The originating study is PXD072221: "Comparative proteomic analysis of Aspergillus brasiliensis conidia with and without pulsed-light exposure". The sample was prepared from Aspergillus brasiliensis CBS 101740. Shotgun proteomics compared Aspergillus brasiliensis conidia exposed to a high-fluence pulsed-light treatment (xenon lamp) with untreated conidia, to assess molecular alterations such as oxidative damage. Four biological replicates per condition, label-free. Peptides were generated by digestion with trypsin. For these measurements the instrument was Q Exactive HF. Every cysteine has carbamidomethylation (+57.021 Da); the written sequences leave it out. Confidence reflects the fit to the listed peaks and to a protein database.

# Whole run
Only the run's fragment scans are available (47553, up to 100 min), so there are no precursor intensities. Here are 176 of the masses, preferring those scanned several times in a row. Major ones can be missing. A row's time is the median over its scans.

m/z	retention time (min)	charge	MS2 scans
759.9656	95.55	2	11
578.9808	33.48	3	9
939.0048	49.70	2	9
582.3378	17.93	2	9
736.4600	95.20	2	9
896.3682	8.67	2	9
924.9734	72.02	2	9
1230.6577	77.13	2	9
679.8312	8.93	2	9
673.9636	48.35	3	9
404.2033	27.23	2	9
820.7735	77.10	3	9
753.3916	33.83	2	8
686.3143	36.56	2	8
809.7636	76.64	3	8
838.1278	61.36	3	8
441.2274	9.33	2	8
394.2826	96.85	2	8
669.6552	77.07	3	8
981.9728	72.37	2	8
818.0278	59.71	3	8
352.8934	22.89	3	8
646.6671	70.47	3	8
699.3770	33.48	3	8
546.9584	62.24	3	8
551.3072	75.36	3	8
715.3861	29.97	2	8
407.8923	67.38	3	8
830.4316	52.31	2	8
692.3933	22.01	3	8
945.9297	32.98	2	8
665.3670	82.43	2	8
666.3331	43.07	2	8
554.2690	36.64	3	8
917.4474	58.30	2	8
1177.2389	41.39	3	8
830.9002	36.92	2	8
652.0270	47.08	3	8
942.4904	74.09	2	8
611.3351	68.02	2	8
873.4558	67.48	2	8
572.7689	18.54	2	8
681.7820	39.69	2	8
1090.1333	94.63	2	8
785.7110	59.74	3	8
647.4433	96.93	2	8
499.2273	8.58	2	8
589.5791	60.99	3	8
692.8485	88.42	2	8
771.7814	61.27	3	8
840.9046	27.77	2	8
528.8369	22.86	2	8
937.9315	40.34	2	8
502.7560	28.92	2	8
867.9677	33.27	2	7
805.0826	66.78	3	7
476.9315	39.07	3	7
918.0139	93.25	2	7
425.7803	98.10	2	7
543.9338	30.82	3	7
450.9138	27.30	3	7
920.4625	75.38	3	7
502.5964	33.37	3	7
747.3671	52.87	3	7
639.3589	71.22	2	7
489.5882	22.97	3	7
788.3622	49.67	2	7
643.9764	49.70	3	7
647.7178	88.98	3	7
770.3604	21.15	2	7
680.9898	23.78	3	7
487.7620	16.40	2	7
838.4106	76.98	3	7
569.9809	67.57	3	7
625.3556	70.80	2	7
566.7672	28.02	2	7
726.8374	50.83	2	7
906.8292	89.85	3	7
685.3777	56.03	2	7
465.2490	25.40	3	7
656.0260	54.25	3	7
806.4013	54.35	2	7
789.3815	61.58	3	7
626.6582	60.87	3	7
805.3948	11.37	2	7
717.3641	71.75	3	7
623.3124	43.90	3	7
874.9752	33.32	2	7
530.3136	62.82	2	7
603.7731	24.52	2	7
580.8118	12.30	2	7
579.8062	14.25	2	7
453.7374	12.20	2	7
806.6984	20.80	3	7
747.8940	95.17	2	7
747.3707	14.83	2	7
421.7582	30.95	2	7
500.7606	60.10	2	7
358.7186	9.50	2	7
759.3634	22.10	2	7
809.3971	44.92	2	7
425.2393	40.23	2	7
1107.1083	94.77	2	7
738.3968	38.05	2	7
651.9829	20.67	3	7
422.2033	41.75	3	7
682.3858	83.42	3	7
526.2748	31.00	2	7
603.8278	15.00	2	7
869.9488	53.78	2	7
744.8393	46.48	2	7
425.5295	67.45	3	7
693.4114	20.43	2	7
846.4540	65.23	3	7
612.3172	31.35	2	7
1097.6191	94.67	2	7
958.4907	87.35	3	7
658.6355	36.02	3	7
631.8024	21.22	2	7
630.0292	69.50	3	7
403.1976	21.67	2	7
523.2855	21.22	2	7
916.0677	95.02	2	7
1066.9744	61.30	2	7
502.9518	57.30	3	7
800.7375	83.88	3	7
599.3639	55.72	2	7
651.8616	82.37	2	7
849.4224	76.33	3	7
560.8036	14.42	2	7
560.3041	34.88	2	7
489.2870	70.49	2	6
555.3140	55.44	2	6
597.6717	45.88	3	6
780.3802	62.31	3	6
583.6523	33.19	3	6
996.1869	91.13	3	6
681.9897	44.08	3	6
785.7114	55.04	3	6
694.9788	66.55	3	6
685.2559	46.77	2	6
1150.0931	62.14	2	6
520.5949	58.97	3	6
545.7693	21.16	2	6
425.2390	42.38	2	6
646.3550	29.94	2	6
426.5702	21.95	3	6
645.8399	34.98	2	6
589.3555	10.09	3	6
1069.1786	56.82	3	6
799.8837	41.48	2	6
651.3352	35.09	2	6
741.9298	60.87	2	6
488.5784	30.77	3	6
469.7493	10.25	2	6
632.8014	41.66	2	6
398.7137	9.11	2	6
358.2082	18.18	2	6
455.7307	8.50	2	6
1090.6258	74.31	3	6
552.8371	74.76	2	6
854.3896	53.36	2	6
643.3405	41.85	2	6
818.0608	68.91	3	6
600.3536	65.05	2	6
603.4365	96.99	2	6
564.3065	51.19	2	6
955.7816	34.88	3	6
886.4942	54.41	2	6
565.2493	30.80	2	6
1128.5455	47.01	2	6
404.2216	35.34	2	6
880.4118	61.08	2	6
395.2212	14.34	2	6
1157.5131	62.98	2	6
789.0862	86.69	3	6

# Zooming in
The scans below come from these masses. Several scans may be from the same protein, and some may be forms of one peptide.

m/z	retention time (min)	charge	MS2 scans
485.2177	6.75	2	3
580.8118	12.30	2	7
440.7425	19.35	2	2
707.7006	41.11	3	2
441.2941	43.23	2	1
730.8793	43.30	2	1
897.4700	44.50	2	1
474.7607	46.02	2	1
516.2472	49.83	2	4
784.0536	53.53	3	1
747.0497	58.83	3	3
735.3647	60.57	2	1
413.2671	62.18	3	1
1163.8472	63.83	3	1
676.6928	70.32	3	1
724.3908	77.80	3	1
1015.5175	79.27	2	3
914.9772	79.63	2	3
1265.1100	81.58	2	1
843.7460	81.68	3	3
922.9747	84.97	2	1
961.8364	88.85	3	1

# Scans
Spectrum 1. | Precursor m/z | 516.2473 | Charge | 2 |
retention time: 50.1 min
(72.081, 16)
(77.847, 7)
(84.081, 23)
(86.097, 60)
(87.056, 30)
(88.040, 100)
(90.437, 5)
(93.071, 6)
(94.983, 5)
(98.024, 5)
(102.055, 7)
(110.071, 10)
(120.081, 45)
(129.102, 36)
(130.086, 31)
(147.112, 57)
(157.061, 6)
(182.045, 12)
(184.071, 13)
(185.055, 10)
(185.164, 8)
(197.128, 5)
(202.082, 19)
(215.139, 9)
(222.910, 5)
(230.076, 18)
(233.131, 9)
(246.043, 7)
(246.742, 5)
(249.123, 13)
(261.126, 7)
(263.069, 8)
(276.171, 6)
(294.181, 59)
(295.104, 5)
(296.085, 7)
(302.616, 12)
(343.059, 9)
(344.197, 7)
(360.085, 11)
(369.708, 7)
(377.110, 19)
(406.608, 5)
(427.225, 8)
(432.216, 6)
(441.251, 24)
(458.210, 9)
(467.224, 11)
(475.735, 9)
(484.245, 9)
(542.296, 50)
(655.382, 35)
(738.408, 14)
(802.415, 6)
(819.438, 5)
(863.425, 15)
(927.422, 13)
Sequence: NDM[Oxidation]ITFFK
Probability correct: 0.99
Peak annotations: 147.112 y1 | 294.181 y2 | 441.251 y3 | 542.296 y4 | 655.382 y5 | 802.415 y6 | 230.076 b2 | 377.110 b3 | 129.102 y1-H2O | 130.086 y1-NH3 | 276.171 y2-H2O | 360.085 b3-NH3 | 87.056 a1 | 202.082 a2 | 484.245 parent-CH4SO^2+ | 197.128 IT-H2O internal | 215.139 IT internal | 233.131 M[Oxidation]I-CO internal | 249.123 TF internal | 261.126 M[Oxidation]I internal | 263.069 DM[Oxidation] internal | 84.081 K-NH3 immonium | 86.097 L/I immonium | 88.040 D immonium | 120.081 F immonium

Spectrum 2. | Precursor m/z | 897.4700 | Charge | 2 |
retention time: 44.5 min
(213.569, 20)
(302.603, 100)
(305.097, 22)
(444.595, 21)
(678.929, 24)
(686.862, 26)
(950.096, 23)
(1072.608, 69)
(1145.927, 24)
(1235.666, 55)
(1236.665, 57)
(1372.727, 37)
Sequence: YASVHYGAQVTGITLGR selected as M+1
Probability correct: 0.60
Peak annotations: 1072.608 y11 | 1235.666 y12 | 1372.727 y13 | 686.862 y13^2+ | 1236.665 y12 isotope

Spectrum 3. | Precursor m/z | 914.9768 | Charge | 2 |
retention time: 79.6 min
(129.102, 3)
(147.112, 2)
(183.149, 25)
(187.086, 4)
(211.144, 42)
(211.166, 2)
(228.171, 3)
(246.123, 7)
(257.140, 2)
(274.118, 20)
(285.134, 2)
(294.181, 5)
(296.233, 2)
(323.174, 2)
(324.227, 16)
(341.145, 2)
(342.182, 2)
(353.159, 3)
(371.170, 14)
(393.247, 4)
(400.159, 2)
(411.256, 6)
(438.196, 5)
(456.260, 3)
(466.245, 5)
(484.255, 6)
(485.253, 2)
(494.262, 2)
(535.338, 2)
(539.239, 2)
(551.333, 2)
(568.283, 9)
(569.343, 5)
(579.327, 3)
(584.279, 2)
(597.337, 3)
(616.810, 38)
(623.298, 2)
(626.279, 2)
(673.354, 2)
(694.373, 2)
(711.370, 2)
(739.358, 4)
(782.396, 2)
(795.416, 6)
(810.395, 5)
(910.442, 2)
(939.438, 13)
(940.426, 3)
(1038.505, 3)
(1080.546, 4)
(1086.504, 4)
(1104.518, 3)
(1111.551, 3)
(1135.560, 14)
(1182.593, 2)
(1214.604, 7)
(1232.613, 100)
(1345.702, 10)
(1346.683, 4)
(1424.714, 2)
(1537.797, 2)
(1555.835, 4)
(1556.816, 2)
Sequence: SWPILPPQDTSLAEFK
Probability correct: 0.99
Peak annotations: 147.112 y1 | 294.181 y2 | 494.262 y4 | 694.373 y6 | 795.416 y7 | 910.442 y8 | 1038.505 y9 | 568.283 y10^2+ | 1232.613 y11 | 616.810 y11^2+ | 1345.702 y12 | 673.354 y12^2+ | 1555.835 y14 | 274.118 b2 | 371.170 b3 | 484.255 b4 | 597.337 b5 | 1135.560 b10 | 129.102 y1-H2O | 1214.604 y11-H2O | 353.159 b3-H2O | 466.245 b4-H2O | 579.327 b5-H2O | 246.123 a2 | 456.260 a4 | 569.343 a5 | 183.149 PI-CO internal | 211.144 PI internal | 324.227 PIL internal | 341.145 PQD internal | 438.196 PPQD internal | 626.279 PPQDTS internal

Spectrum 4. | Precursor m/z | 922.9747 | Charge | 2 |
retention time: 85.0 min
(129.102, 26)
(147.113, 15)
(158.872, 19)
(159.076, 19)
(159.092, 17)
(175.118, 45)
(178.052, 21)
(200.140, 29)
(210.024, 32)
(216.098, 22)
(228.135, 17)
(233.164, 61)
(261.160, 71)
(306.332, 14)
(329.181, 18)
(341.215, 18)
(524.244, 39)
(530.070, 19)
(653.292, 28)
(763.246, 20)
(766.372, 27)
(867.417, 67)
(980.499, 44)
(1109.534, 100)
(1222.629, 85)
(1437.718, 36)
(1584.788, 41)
Sequence: FLFSQLELTLEGYER
Probability correct: 0.99
Peak annotations: 175.118 y1 | 524.244 y4 | 653.292 y5 | 766.372 y6 | 867.417 y7 | 980.499 y8 | 1109.534 y9 | 1222.629 y10 | 1437.718 y12 | 1584.788 y13 | 261.160 b2 | 233.164 a2 | 216.098 SQ internal | 329.181 SQL internal

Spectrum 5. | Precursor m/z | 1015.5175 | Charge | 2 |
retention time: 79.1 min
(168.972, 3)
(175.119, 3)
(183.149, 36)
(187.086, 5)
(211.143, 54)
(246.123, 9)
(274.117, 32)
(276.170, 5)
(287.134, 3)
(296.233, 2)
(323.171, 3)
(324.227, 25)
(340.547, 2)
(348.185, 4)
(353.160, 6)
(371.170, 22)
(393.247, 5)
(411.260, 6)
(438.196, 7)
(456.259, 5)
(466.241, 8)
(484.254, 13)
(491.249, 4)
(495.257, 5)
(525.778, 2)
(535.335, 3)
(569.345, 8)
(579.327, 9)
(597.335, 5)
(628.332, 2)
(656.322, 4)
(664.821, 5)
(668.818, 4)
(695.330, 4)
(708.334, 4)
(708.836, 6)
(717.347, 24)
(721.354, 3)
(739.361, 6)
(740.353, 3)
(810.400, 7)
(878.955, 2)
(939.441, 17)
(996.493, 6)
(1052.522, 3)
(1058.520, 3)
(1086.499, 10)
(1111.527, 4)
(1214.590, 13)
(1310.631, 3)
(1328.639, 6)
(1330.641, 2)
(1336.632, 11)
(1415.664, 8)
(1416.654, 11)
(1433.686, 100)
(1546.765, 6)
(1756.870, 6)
Relative to scan 3, the neutral mass is about 201.08 Da heavier. The peaks in common include that scan's b2, b3, b4 and b5. Shifted by that mass: that scan's y1 to 348.185 (y3 here), y2 to 495.257 (y4 here), y4 to 695.330 (y6 here), y7 to 996.493 (y9 here), y8 to 1111.527 (y10 here).
Sequence: SWPILPPQDTSLAEFKNS
Probability correct: 0.99
Peak annotations: 348.185 y3 | 495.257 y4 | 695.330 y6 | 996.493 y9 | 1111.527 y10 | 1336.632 y12 | 668.818 y12^2+ | 1433.686 y13 | 717.347 y13^2+ | 1546.765 y14 | 878.955 y16^2+ | 274.117 b2 | 371.170 b3 | 484.254 b4 | 597.335 b5 | 1415.664 y13-H2O | 1416.654 y13-NH3 | 708.334 y13-H2O^2+ | 708.836 y13-NH3^2+ | 353.160 b3-H2O | 466.241 b4-H2O | 579.327 b5-H2O | 246.123 a2 | 456.259 a4 | 569.345 a5 | 183.149 PI-CO internal | 211.143 PI internal | 276.170 FK internal | 323.171 PPQ internal | 324.227 PIL internal | 438.196 PPQD internal

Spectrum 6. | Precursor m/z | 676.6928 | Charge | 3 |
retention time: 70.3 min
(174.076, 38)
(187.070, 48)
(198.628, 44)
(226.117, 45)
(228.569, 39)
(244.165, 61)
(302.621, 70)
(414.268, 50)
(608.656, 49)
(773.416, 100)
Sequence: ADTPQSIVDLSKPFDGLPK
Probability correct: 0.60
Peak annotations: 244.165 y2 | 414.268 y4 | 773.416 y7 | 187.070 b2 | 226.117 PQ internal

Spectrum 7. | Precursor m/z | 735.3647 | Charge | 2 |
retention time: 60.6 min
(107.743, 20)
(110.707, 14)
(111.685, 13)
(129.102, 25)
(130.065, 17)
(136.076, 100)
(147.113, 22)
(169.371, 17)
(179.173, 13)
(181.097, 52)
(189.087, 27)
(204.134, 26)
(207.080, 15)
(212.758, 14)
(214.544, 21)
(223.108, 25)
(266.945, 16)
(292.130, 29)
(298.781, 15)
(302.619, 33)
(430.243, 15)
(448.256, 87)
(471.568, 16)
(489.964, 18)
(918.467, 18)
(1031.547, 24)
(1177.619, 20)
Sequence: TSSYLNDLQPFGK
Probability correct: 0.99
Peak annotations: 147.113 y1 | 204.134 y2 | 448.256 y4 | 918.467 y8 | 1031.547 y9 | 189.087 b2 | 129.102 y1-H2O | 430.243 y4-H2O | 136.076 Y immonium

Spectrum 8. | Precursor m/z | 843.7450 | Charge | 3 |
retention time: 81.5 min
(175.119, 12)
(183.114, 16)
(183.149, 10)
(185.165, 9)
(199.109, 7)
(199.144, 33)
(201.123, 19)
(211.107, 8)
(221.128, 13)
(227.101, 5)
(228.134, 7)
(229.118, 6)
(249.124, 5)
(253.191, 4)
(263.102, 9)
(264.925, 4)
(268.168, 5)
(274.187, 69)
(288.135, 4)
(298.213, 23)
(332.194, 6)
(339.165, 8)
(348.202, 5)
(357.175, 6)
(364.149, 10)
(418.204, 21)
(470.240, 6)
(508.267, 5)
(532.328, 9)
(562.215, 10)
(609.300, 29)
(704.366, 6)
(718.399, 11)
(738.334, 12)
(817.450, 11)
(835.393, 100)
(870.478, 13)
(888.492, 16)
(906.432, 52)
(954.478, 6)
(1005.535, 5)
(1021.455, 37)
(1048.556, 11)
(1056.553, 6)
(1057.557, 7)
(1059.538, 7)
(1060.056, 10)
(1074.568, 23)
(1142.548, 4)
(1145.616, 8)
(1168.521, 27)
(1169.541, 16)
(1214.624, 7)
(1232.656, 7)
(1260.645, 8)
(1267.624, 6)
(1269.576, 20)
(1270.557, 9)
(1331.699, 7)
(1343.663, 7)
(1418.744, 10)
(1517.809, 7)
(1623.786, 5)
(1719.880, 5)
Sequence: EVQPIHLAWWTFDAPEGYDVR
Probability correct: 0.99
Peak annotations: 175.119 y1 | 274.187 y2 | 609.300 y5 | 738.334 y6 | 835.393 y7 | 418.204 y7^2+ | 906.432 y8 | 1021.455 y9 | 1168.521 y10 | 1269.576 y11 | 229.118 b2 | 357.175 b3 | 704.366 b6 | 817.450 b7 | 888.492 b8 | 1074.568 b9 | 1260.645 b10 | 1623.786 b13 | 1142.548 y19-NH3^2+ | 211.107 b2-H2O | 339.165 b3-H2O | 870.478 b8-H2O | 1056.553 b9-H2O | 1057.557 b9-NH3 | 1343.663 b11-H2O | 1169.541 b20-NH3^2+ | 201.123 a2 | 1232.656 a10 | 199.109 PE-CO internal | 221.128 TF-CO internal | 227.101 PE internal | 228.134 VQ internal | 249.124 TF internal | 263.102 FD internal | 288.135 WT internal | 348.202 PIH internal | 364.149 TFD internal | 508.267 HLAW internal | 562.215 PEGYD internal | 718.399 PIHLAW internal

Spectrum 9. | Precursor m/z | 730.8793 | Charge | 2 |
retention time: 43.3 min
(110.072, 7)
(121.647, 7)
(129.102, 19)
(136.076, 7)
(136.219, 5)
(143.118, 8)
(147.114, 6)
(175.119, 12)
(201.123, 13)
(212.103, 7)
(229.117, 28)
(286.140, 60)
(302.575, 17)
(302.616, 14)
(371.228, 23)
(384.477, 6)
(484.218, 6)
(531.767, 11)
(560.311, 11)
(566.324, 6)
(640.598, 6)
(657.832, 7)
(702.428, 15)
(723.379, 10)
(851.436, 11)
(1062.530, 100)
Sequence: VEGIPNQYGLSGAR
Probability correct: 0.99
Peak annotations: 175.119 y1 | 560.311 y6 | 723.379 y7 | 851.436 y8 | 1062.530 y10 | 531.767 y10^2+ | 229.117 b2 | 286.140 b3 | 201.123 a2 | 212.103 PN internal | 136.076 Y immonium

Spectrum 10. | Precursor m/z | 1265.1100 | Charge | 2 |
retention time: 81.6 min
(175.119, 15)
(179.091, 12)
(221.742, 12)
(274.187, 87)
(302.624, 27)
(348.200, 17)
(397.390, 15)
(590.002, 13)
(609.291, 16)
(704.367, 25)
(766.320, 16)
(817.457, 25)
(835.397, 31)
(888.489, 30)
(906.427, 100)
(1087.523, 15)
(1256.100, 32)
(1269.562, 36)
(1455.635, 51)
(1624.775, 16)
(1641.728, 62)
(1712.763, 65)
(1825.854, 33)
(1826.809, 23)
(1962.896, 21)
Same neutral mass as scan 8, in a different charge state and at about the same time. Recurring here: scan 8's b7, b8, y1, y2, y5, y7, y8 and y11.
Sequence: EVQPIHLAWWTFDAPEGYDVR
Probability correct: 0.99
Peak annotations: 175.119 y1 | 274.187 y2 | 609.291 y5 | 835.397 y7 | 906.427 y8 | 1269.562 y11 | 1455.635 y12 | 1641.728 y13 | 1712.763 y14 | 1825.854 y15 | 1962.896 y16 | 704.367 b6 | 817.457 b7 | 888.489 b8 | 1256.100 parent-H2O^2+ | 348.200 PIH internal

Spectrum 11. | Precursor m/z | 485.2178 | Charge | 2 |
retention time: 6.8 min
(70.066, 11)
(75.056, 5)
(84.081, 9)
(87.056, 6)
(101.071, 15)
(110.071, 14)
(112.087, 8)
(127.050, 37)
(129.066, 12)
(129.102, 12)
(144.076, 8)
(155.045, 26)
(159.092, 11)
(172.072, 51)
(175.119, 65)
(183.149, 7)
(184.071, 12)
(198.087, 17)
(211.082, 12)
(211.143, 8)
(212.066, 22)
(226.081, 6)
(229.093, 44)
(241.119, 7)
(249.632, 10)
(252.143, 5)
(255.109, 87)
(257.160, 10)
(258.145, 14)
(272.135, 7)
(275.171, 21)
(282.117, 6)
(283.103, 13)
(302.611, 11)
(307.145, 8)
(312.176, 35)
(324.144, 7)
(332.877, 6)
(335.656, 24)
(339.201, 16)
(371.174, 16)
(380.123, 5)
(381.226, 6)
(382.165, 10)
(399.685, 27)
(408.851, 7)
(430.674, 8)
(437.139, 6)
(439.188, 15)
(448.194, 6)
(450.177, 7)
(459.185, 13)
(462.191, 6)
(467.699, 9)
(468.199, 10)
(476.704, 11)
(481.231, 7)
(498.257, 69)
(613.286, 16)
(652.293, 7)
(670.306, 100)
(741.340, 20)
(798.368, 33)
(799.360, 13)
Sequence: GNGAGDWHR
Probability correct: 0.99
Peak annotations: 175.119 y1 | 312.176 y2 | 498.257 y3 | 613.286 y4 | 307.145 y4^2+ | 670.306 y5 | 335.656 y5^2+ | 741.340 y6 | 371.174 y6^2+ | 798.368 y7 | 399.685 y7^2+ | 172.072 b2 | 229.093 b3 | 481.231 y3-NH3 | 652.293 y5-H2O | 448.194 y8-NH3^2+ | 155.045 b2-NH3 | 211.082 b3-H2O | 212.066 b3-NH3 | 282.117 b4-H2O | 283.103 b4-NH3 | 144.076 a2 | 476.704 parent-NH3^2+ | 101.071 GA-CO internal | 129.066 GA internal | 324.144 WH internal | 87.056 N immonium | 110.071 H immonium | 112.087 R-NH3 immonium | 159.092 W immonium

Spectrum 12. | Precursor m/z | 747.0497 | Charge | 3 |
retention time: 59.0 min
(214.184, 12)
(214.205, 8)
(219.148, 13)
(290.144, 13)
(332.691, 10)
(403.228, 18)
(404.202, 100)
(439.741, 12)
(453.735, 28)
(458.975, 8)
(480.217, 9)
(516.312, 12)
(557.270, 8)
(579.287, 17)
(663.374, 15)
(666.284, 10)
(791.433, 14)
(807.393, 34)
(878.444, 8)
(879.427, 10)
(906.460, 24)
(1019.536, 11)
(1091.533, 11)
Sequence: YTWKEVNLPVSVM[Oxidation]CIDIR
Probability correct: 0.60
Peak annotations: 403.228 y3 | 516.312 y4 | 579.287 b4 | 290.144 b4^2+ | 807.393 b6 | 404.202 b6^2+ | 1091.533 y9-NH3

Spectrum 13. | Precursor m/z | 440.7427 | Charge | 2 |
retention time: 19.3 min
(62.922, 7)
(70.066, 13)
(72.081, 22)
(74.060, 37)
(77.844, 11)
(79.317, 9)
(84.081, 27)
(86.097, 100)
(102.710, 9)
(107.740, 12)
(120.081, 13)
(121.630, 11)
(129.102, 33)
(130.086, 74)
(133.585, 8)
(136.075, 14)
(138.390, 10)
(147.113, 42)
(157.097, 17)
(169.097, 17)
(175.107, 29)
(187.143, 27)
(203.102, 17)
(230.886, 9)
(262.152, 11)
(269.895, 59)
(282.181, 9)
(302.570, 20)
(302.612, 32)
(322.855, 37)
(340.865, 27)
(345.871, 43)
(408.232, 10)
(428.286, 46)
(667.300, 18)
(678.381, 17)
Sequence: TTSYPAIK
Probability correct: 0.85
Peak annotations: 147.113 y1 | 428.286 y4 | 678.381 y6 | 203.102 b2 | 129.102 y1-H2O | 130.086 y1-NH3 | 74.060 a1 | 175.107 a2 | 169.097 PA internal | 282.181 PAI internal | 70.066 P immonium | 84.081 K-NH3 immonium | 86.097 L/I immonium | 136.075 Y immonium

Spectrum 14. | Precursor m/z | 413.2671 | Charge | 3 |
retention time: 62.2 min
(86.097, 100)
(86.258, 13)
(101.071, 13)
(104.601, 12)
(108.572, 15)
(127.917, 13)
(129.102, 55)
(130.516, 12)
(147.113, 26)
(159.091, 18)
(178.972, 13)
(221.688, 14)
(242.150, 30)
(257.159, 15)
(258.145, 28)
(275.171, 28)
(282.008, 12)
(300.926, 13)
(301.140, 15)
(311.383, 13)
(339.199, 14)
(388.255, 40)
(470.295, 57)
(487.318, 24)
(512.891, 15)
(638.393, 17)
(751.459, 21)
Sequence: DLKIPALVLQK
Probability correct: 0.99
Peak annotations: 147.113 y1 | 275.171 y2 | 388.255 y3 | 487.318 y4 | 470.295 b4 | 638.393 b6 | 751.459 b7 | 129.102 y1-H2O | 257.159 y2-H2O | 258.145 y2-NH3 | 339.199 b3-H2O | 242.150 LQ internal | 86.097 L/I immonium | 101.071 Q immonium

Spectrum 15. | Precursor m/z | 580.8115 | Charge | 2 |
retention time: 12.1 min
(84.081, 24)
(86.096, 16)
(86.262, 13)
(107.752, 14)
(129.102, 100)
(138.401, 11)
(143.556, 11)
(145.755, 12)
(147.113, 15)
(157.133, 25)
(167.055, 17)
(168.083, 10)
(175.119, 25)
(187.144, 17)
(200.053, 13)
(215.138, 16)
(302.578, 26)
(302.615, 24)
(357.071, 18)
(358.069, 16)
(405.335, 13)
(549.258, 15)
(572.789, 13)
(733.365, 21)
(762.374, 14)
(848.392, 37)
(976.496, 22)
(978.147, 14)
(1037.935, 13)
Sequence: none found

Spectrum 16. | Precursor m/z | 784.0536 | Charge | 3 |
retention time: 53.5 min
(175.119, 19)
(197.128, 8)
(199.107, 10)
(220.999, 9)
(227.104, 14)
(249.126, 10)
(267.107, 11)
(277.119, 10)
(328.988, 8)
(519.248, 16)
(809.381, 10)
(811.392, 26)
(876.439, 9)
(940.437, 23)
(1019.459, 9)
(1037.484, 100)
Sequence: unassigned

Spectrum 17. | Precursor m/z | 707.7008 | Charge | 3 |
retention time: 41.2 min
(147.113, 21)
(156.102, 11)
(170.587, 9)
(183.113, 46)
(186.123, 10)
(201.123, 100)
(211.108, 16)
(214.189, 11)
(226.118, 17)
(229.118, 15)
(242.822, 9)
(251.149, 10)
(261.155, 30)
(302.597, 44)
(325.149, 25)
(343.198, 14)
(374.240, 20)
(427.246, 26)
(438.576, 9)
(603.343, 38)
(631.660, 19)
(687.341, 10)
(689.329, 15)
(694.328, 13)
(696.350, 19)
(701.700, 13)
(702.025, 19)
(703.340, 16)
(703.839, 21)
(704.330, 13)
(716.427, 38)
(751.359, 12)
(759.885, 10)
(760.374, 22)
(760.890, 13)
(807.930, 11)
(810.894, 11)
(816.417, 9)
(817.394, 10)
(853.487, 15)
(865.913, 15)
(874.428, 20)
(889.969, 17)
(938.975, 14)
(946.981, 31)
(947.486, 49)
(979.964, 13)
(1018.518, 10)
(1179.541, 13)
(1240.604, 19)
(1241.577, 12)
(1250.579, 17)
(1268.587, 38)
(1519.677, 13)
Sequence: EVNFQRPYYAHLTQLNK
Probability correct: 0.99
Peak annotations: 147.113 y1 | 261.155 y2 | 374.240 y3 | 603.343 y5 | 716.427 y6 | 853.487 y7 | 427.246 y7^2+ | 889.969 y14^2+ | 946.981 y15^2+ | 631.660 y15^3+ | 229.118 b2 | 1268.587 b10 | 703.340 b11^2+ | 759.885 b12^2+ | 874.428 b14^2+ | 807.930 y13-NH3^2+ | 211.108 b2-H2O | 325.149 b3-H2O | 1179.541 b9-H2O | 1250.579 b10-H2O | 694.328 b11-H2O^2+ | 751.359 b12-NH3^2+ | 865.913 b14-NH3^2+ | 201.123 a2 | 1240.604 a10 | 701.700 parent-H2O^3+ | 702.025 parent-NH3^3+ | 251.149 HL internal | 343.198 LTQ internal | 703.839 b11^2+ isotope | 947.486 y15^2+ isotope

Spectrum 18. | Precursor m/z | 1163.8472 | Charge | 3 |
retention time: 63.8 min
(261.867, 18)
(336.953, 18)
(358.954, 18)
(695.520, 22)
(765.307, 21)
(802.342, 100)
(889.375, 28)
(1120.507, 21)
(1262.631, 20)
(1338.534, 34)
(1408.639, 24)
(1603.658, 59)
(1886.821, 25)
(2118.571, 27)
Sequence: TNIHPESPEDFEFIETPPASCTTPADDCGVR
Probability correct: 0.60
Peak annotations: 889.375 y8 | 1338.534 y12 | 1603.658 y15 | 802.342 y15^2+ | 1120.507 b10 | 1886.821 b16 | 765.307 PEDFEF internal

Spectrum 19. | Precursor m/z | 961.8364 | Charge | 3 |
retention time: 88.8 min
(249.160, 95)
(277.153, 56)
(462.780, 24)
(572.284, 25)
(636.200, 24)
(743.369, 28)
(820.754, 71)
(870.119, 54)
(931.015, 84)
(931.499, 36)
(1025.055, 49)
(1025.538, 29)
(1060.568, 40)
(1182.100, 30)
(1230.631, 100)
Sequence: YIFPGADASTPLGFVVDRLEAAGFEIK
Probability correct: 0.60
Peak annotations: 931.015 y17^2+ | 1025.055 y19^2+ | 1060.568 y20^2+ | 1182.100 y23^2+ | 1230.631 y24^2+ | 820.754 y24^3+ | 277.153 b2 | 249.160 a2

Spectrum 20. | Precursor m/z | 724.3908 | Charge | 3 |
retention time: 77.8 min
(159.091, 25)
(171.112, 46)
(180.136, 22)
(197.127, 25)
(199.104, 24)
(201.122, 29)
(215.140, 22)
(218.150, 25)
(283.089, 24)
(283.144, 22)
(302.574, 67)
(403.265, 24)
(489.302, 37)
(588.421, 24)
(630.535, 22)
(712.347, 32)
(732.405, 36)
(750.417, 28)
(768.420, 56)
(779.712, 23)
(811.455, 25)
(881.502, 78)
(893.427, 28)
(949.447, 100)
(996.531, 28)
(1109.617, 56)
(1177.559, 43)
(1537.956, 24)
Sequence: IGVKPGDTLLDLGCGWGTLAK
Probability correct: 0.90
Peak annotations: 218.150 y2 | 489.302 y5 | 732.405 y7 | 949.447 y9 | 1177.559 y11 | 171.112 b2 | 768.420 b8 | 881.502 b9 | 1109.617 b11 | 201.122 y2-NH3 | 750.417 b8-H2O | 197.127 TL-H2O internal | 215.140 TL internal | 159.091 W immonium

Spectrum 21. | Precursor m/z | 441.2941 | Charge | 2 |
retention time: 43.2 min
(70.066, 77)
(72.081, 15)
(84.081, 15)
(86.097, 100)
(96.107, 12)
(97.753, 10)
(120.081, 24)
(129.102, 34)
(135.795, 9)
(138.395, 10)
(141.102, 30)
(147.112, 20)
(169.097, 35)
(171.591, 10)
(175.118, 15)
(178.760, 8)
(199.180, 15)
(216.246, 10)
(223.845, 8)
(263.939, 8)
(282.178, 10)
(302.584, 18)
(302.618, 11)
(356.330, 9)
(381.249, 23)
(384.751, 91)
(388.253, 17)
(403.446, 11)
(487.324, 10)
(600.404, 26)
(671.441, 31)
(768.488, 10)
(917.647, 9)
Against scan 14, the neutral mass is about 356.21 Da lighter. Shared peaks include scan 14's y1, y3 and y4.
Sequence: IPALVLQK
Probability correct: 0.99
Peak annotations: 147.112 y1 | 388.253 y3 | 487.324 y4 | 600.404 y5 | 671.441 y6 | 768.488 y7 | 384.751 y7^2+ | 282.178 b3 | 129.102 y1-H2O | 141.102 PA-CO internal | 169.097 PA internal | 381.249 PALV internal | 70.066 P immonium | 72.081 V immonium | 84.081 K-NH3 immonium | 86.097 L/I immonium

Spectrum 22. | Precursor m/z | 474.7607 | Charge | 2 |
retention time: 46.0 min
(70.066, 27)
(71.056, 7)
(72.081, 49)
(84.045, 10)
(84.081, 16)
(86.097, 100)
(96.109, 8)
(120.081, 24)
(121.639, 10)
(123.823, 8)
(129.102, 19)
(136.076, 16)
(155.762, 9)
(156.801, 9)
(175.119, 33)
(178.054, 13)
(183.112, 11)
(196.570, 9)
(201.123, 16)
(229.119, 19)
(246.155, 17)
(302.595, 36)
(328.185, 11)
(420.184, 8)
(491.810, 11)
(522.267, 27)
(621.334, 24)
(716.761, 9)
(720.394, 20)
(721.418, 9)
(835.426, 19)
Sequence: IDVVFEAR
Probability correct: 0.99
Peak annotations: 175.119 y1 | 246.155 y2 | 522.267 y4 | 621.334 y5 | 720.394 y6 | 835.426 y7 | 229.119 b2 | 328.185 b3 | 201.123 a2 | 72.081 V immonium | 84.045 E-H2O immonium | 86.097 L/I immonium | 120.081 F immonium

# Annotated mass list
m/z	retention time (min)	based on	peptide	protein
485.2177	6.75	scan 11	GNGAGDWHR	Uncharacterized protein (A0A1L9UH85)
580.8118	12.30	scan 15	no label	-
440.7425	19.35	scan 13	TTSYPAIK	sphingolipid C(9)-methyltransferase (A0A1L9U4Z8)
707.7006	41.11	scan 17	EVNFQRPYYAHLTQLNK	Uncharacterized protein (A0A1L9UH85)
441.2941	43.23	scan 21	IPALVLQK	NADH-ubiquinone oxidoreductase chain 2 (A0A1L9U1B7)
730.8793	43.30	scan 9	VEGIPNQYGLSGAR	sphingolipid C(9)-methyltransferase (A0A1L9U4Z8)
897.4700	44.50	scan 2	YASVHYGAQVTGITLGR selected as M+1 (uncertain)	sphingolipid C(9)-methyltransferase (A0A1L9U4Z8), if the peptide is right
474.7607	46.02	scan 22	IDVVFEAR	Protein HIR (A0A1L9UQS8)
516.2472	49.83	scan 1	NDM[Oxidation]ITFFK	Uncharacterized protein (A0A1L9UH85)
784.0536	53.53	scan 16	no label	-
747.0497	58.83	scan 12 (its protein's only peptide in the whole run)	YTWKEVNLPVSVM[Oxidation]CIDIR (uncertain)	Uncharacterized protein (A0A1L9U4S2), if the peptide is right (rests on one peptide)
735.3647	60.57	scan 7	TSSYLNDLQPFGK	GST N-terminal domain-containing protein (A0A1L9U2M5)
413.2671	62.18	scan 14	DLKIPALVLQK	NADH-ubiquinone oxidoreductase chain 2 (A0A1L9U1B7)
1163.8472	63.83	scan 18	TNIHPESPEDFEFIETPPASCTTPADDCGVR (uncertain)	sphingolipid C(9)-methyltransferase (A0A1L9U4Z8), if the peptide is right
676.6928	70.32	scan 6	ADTPQSIVDLSKPFDGLPK (uncertain)	Protein HIR (A0A1L9UQS8), if the peptide is right
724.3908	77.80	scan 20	IGVKPGDTLLDLGCGWGTLAK	sphingolipid C(9)-methyltransferase (A0A1L9U4Z8)
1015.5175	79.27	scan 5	SWPILPPQDTSLAEFKNS	Uncharacterized protein (A0A1L9UH85)
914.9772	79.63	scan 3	SWPILPPQDTSLAEFK	Uncharacterized protein (A0A1L9UH85)
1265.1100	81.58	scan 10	EVQPIHLAWWTFDAPEGYDVR	Uncharacterized protein (A0A1L9UH85)
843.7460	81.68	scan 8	EVQPIHLAWWTFDAPEGYDVR	Uncharacterized protein (A0A1L9UH85)
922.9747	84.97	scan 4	FLFSQLELTLEGYER	GST N-terminal domain-containing protein (A0A1L9U2M5)
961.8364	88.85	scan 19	YIFPGADASTPLGFVVDRLEAAGFEIK (uncertain)	sphingolipid C(9)-methyltransferase (A0A1L9U4Z8), if the peptide is right

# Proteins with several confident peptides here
- Scans 1, 3, 5, 8, 10, 11 and 17: 6 peptides of Uncharacterized protein (ASPBRDRAFT_179032, A0A1L9UH85). These scans cover residues 9-34, 43-50, 65-85 and 124-141 of its 141 residues.
- Scans 4 and 7: 2 peptides of GST N-terminal domain-containing protein (ASPBRDRAFT_35578, A0A1L9U2M5). These scans cover residues 602-614 and 701-715 of its 775 residues.
- Scans 9, 13 and 20: 3 peptides of sphingolipid C(9)-methyltransferase (ASPBRDRAFT_34826, A0A1L9U4Z8). These scans cover residues 33-40, 252-272 and 483-496 of its 516 residues. Scans 2, 18 and 19 may belong here too.
- Scans 14 and 21: 2 peptides of NADH-ubiquinone oxidoreductase chain 2 (ASPBRDRAFT_79738, A0A1L9U1B7). These scans cover residues 427-437 of its 494 residues.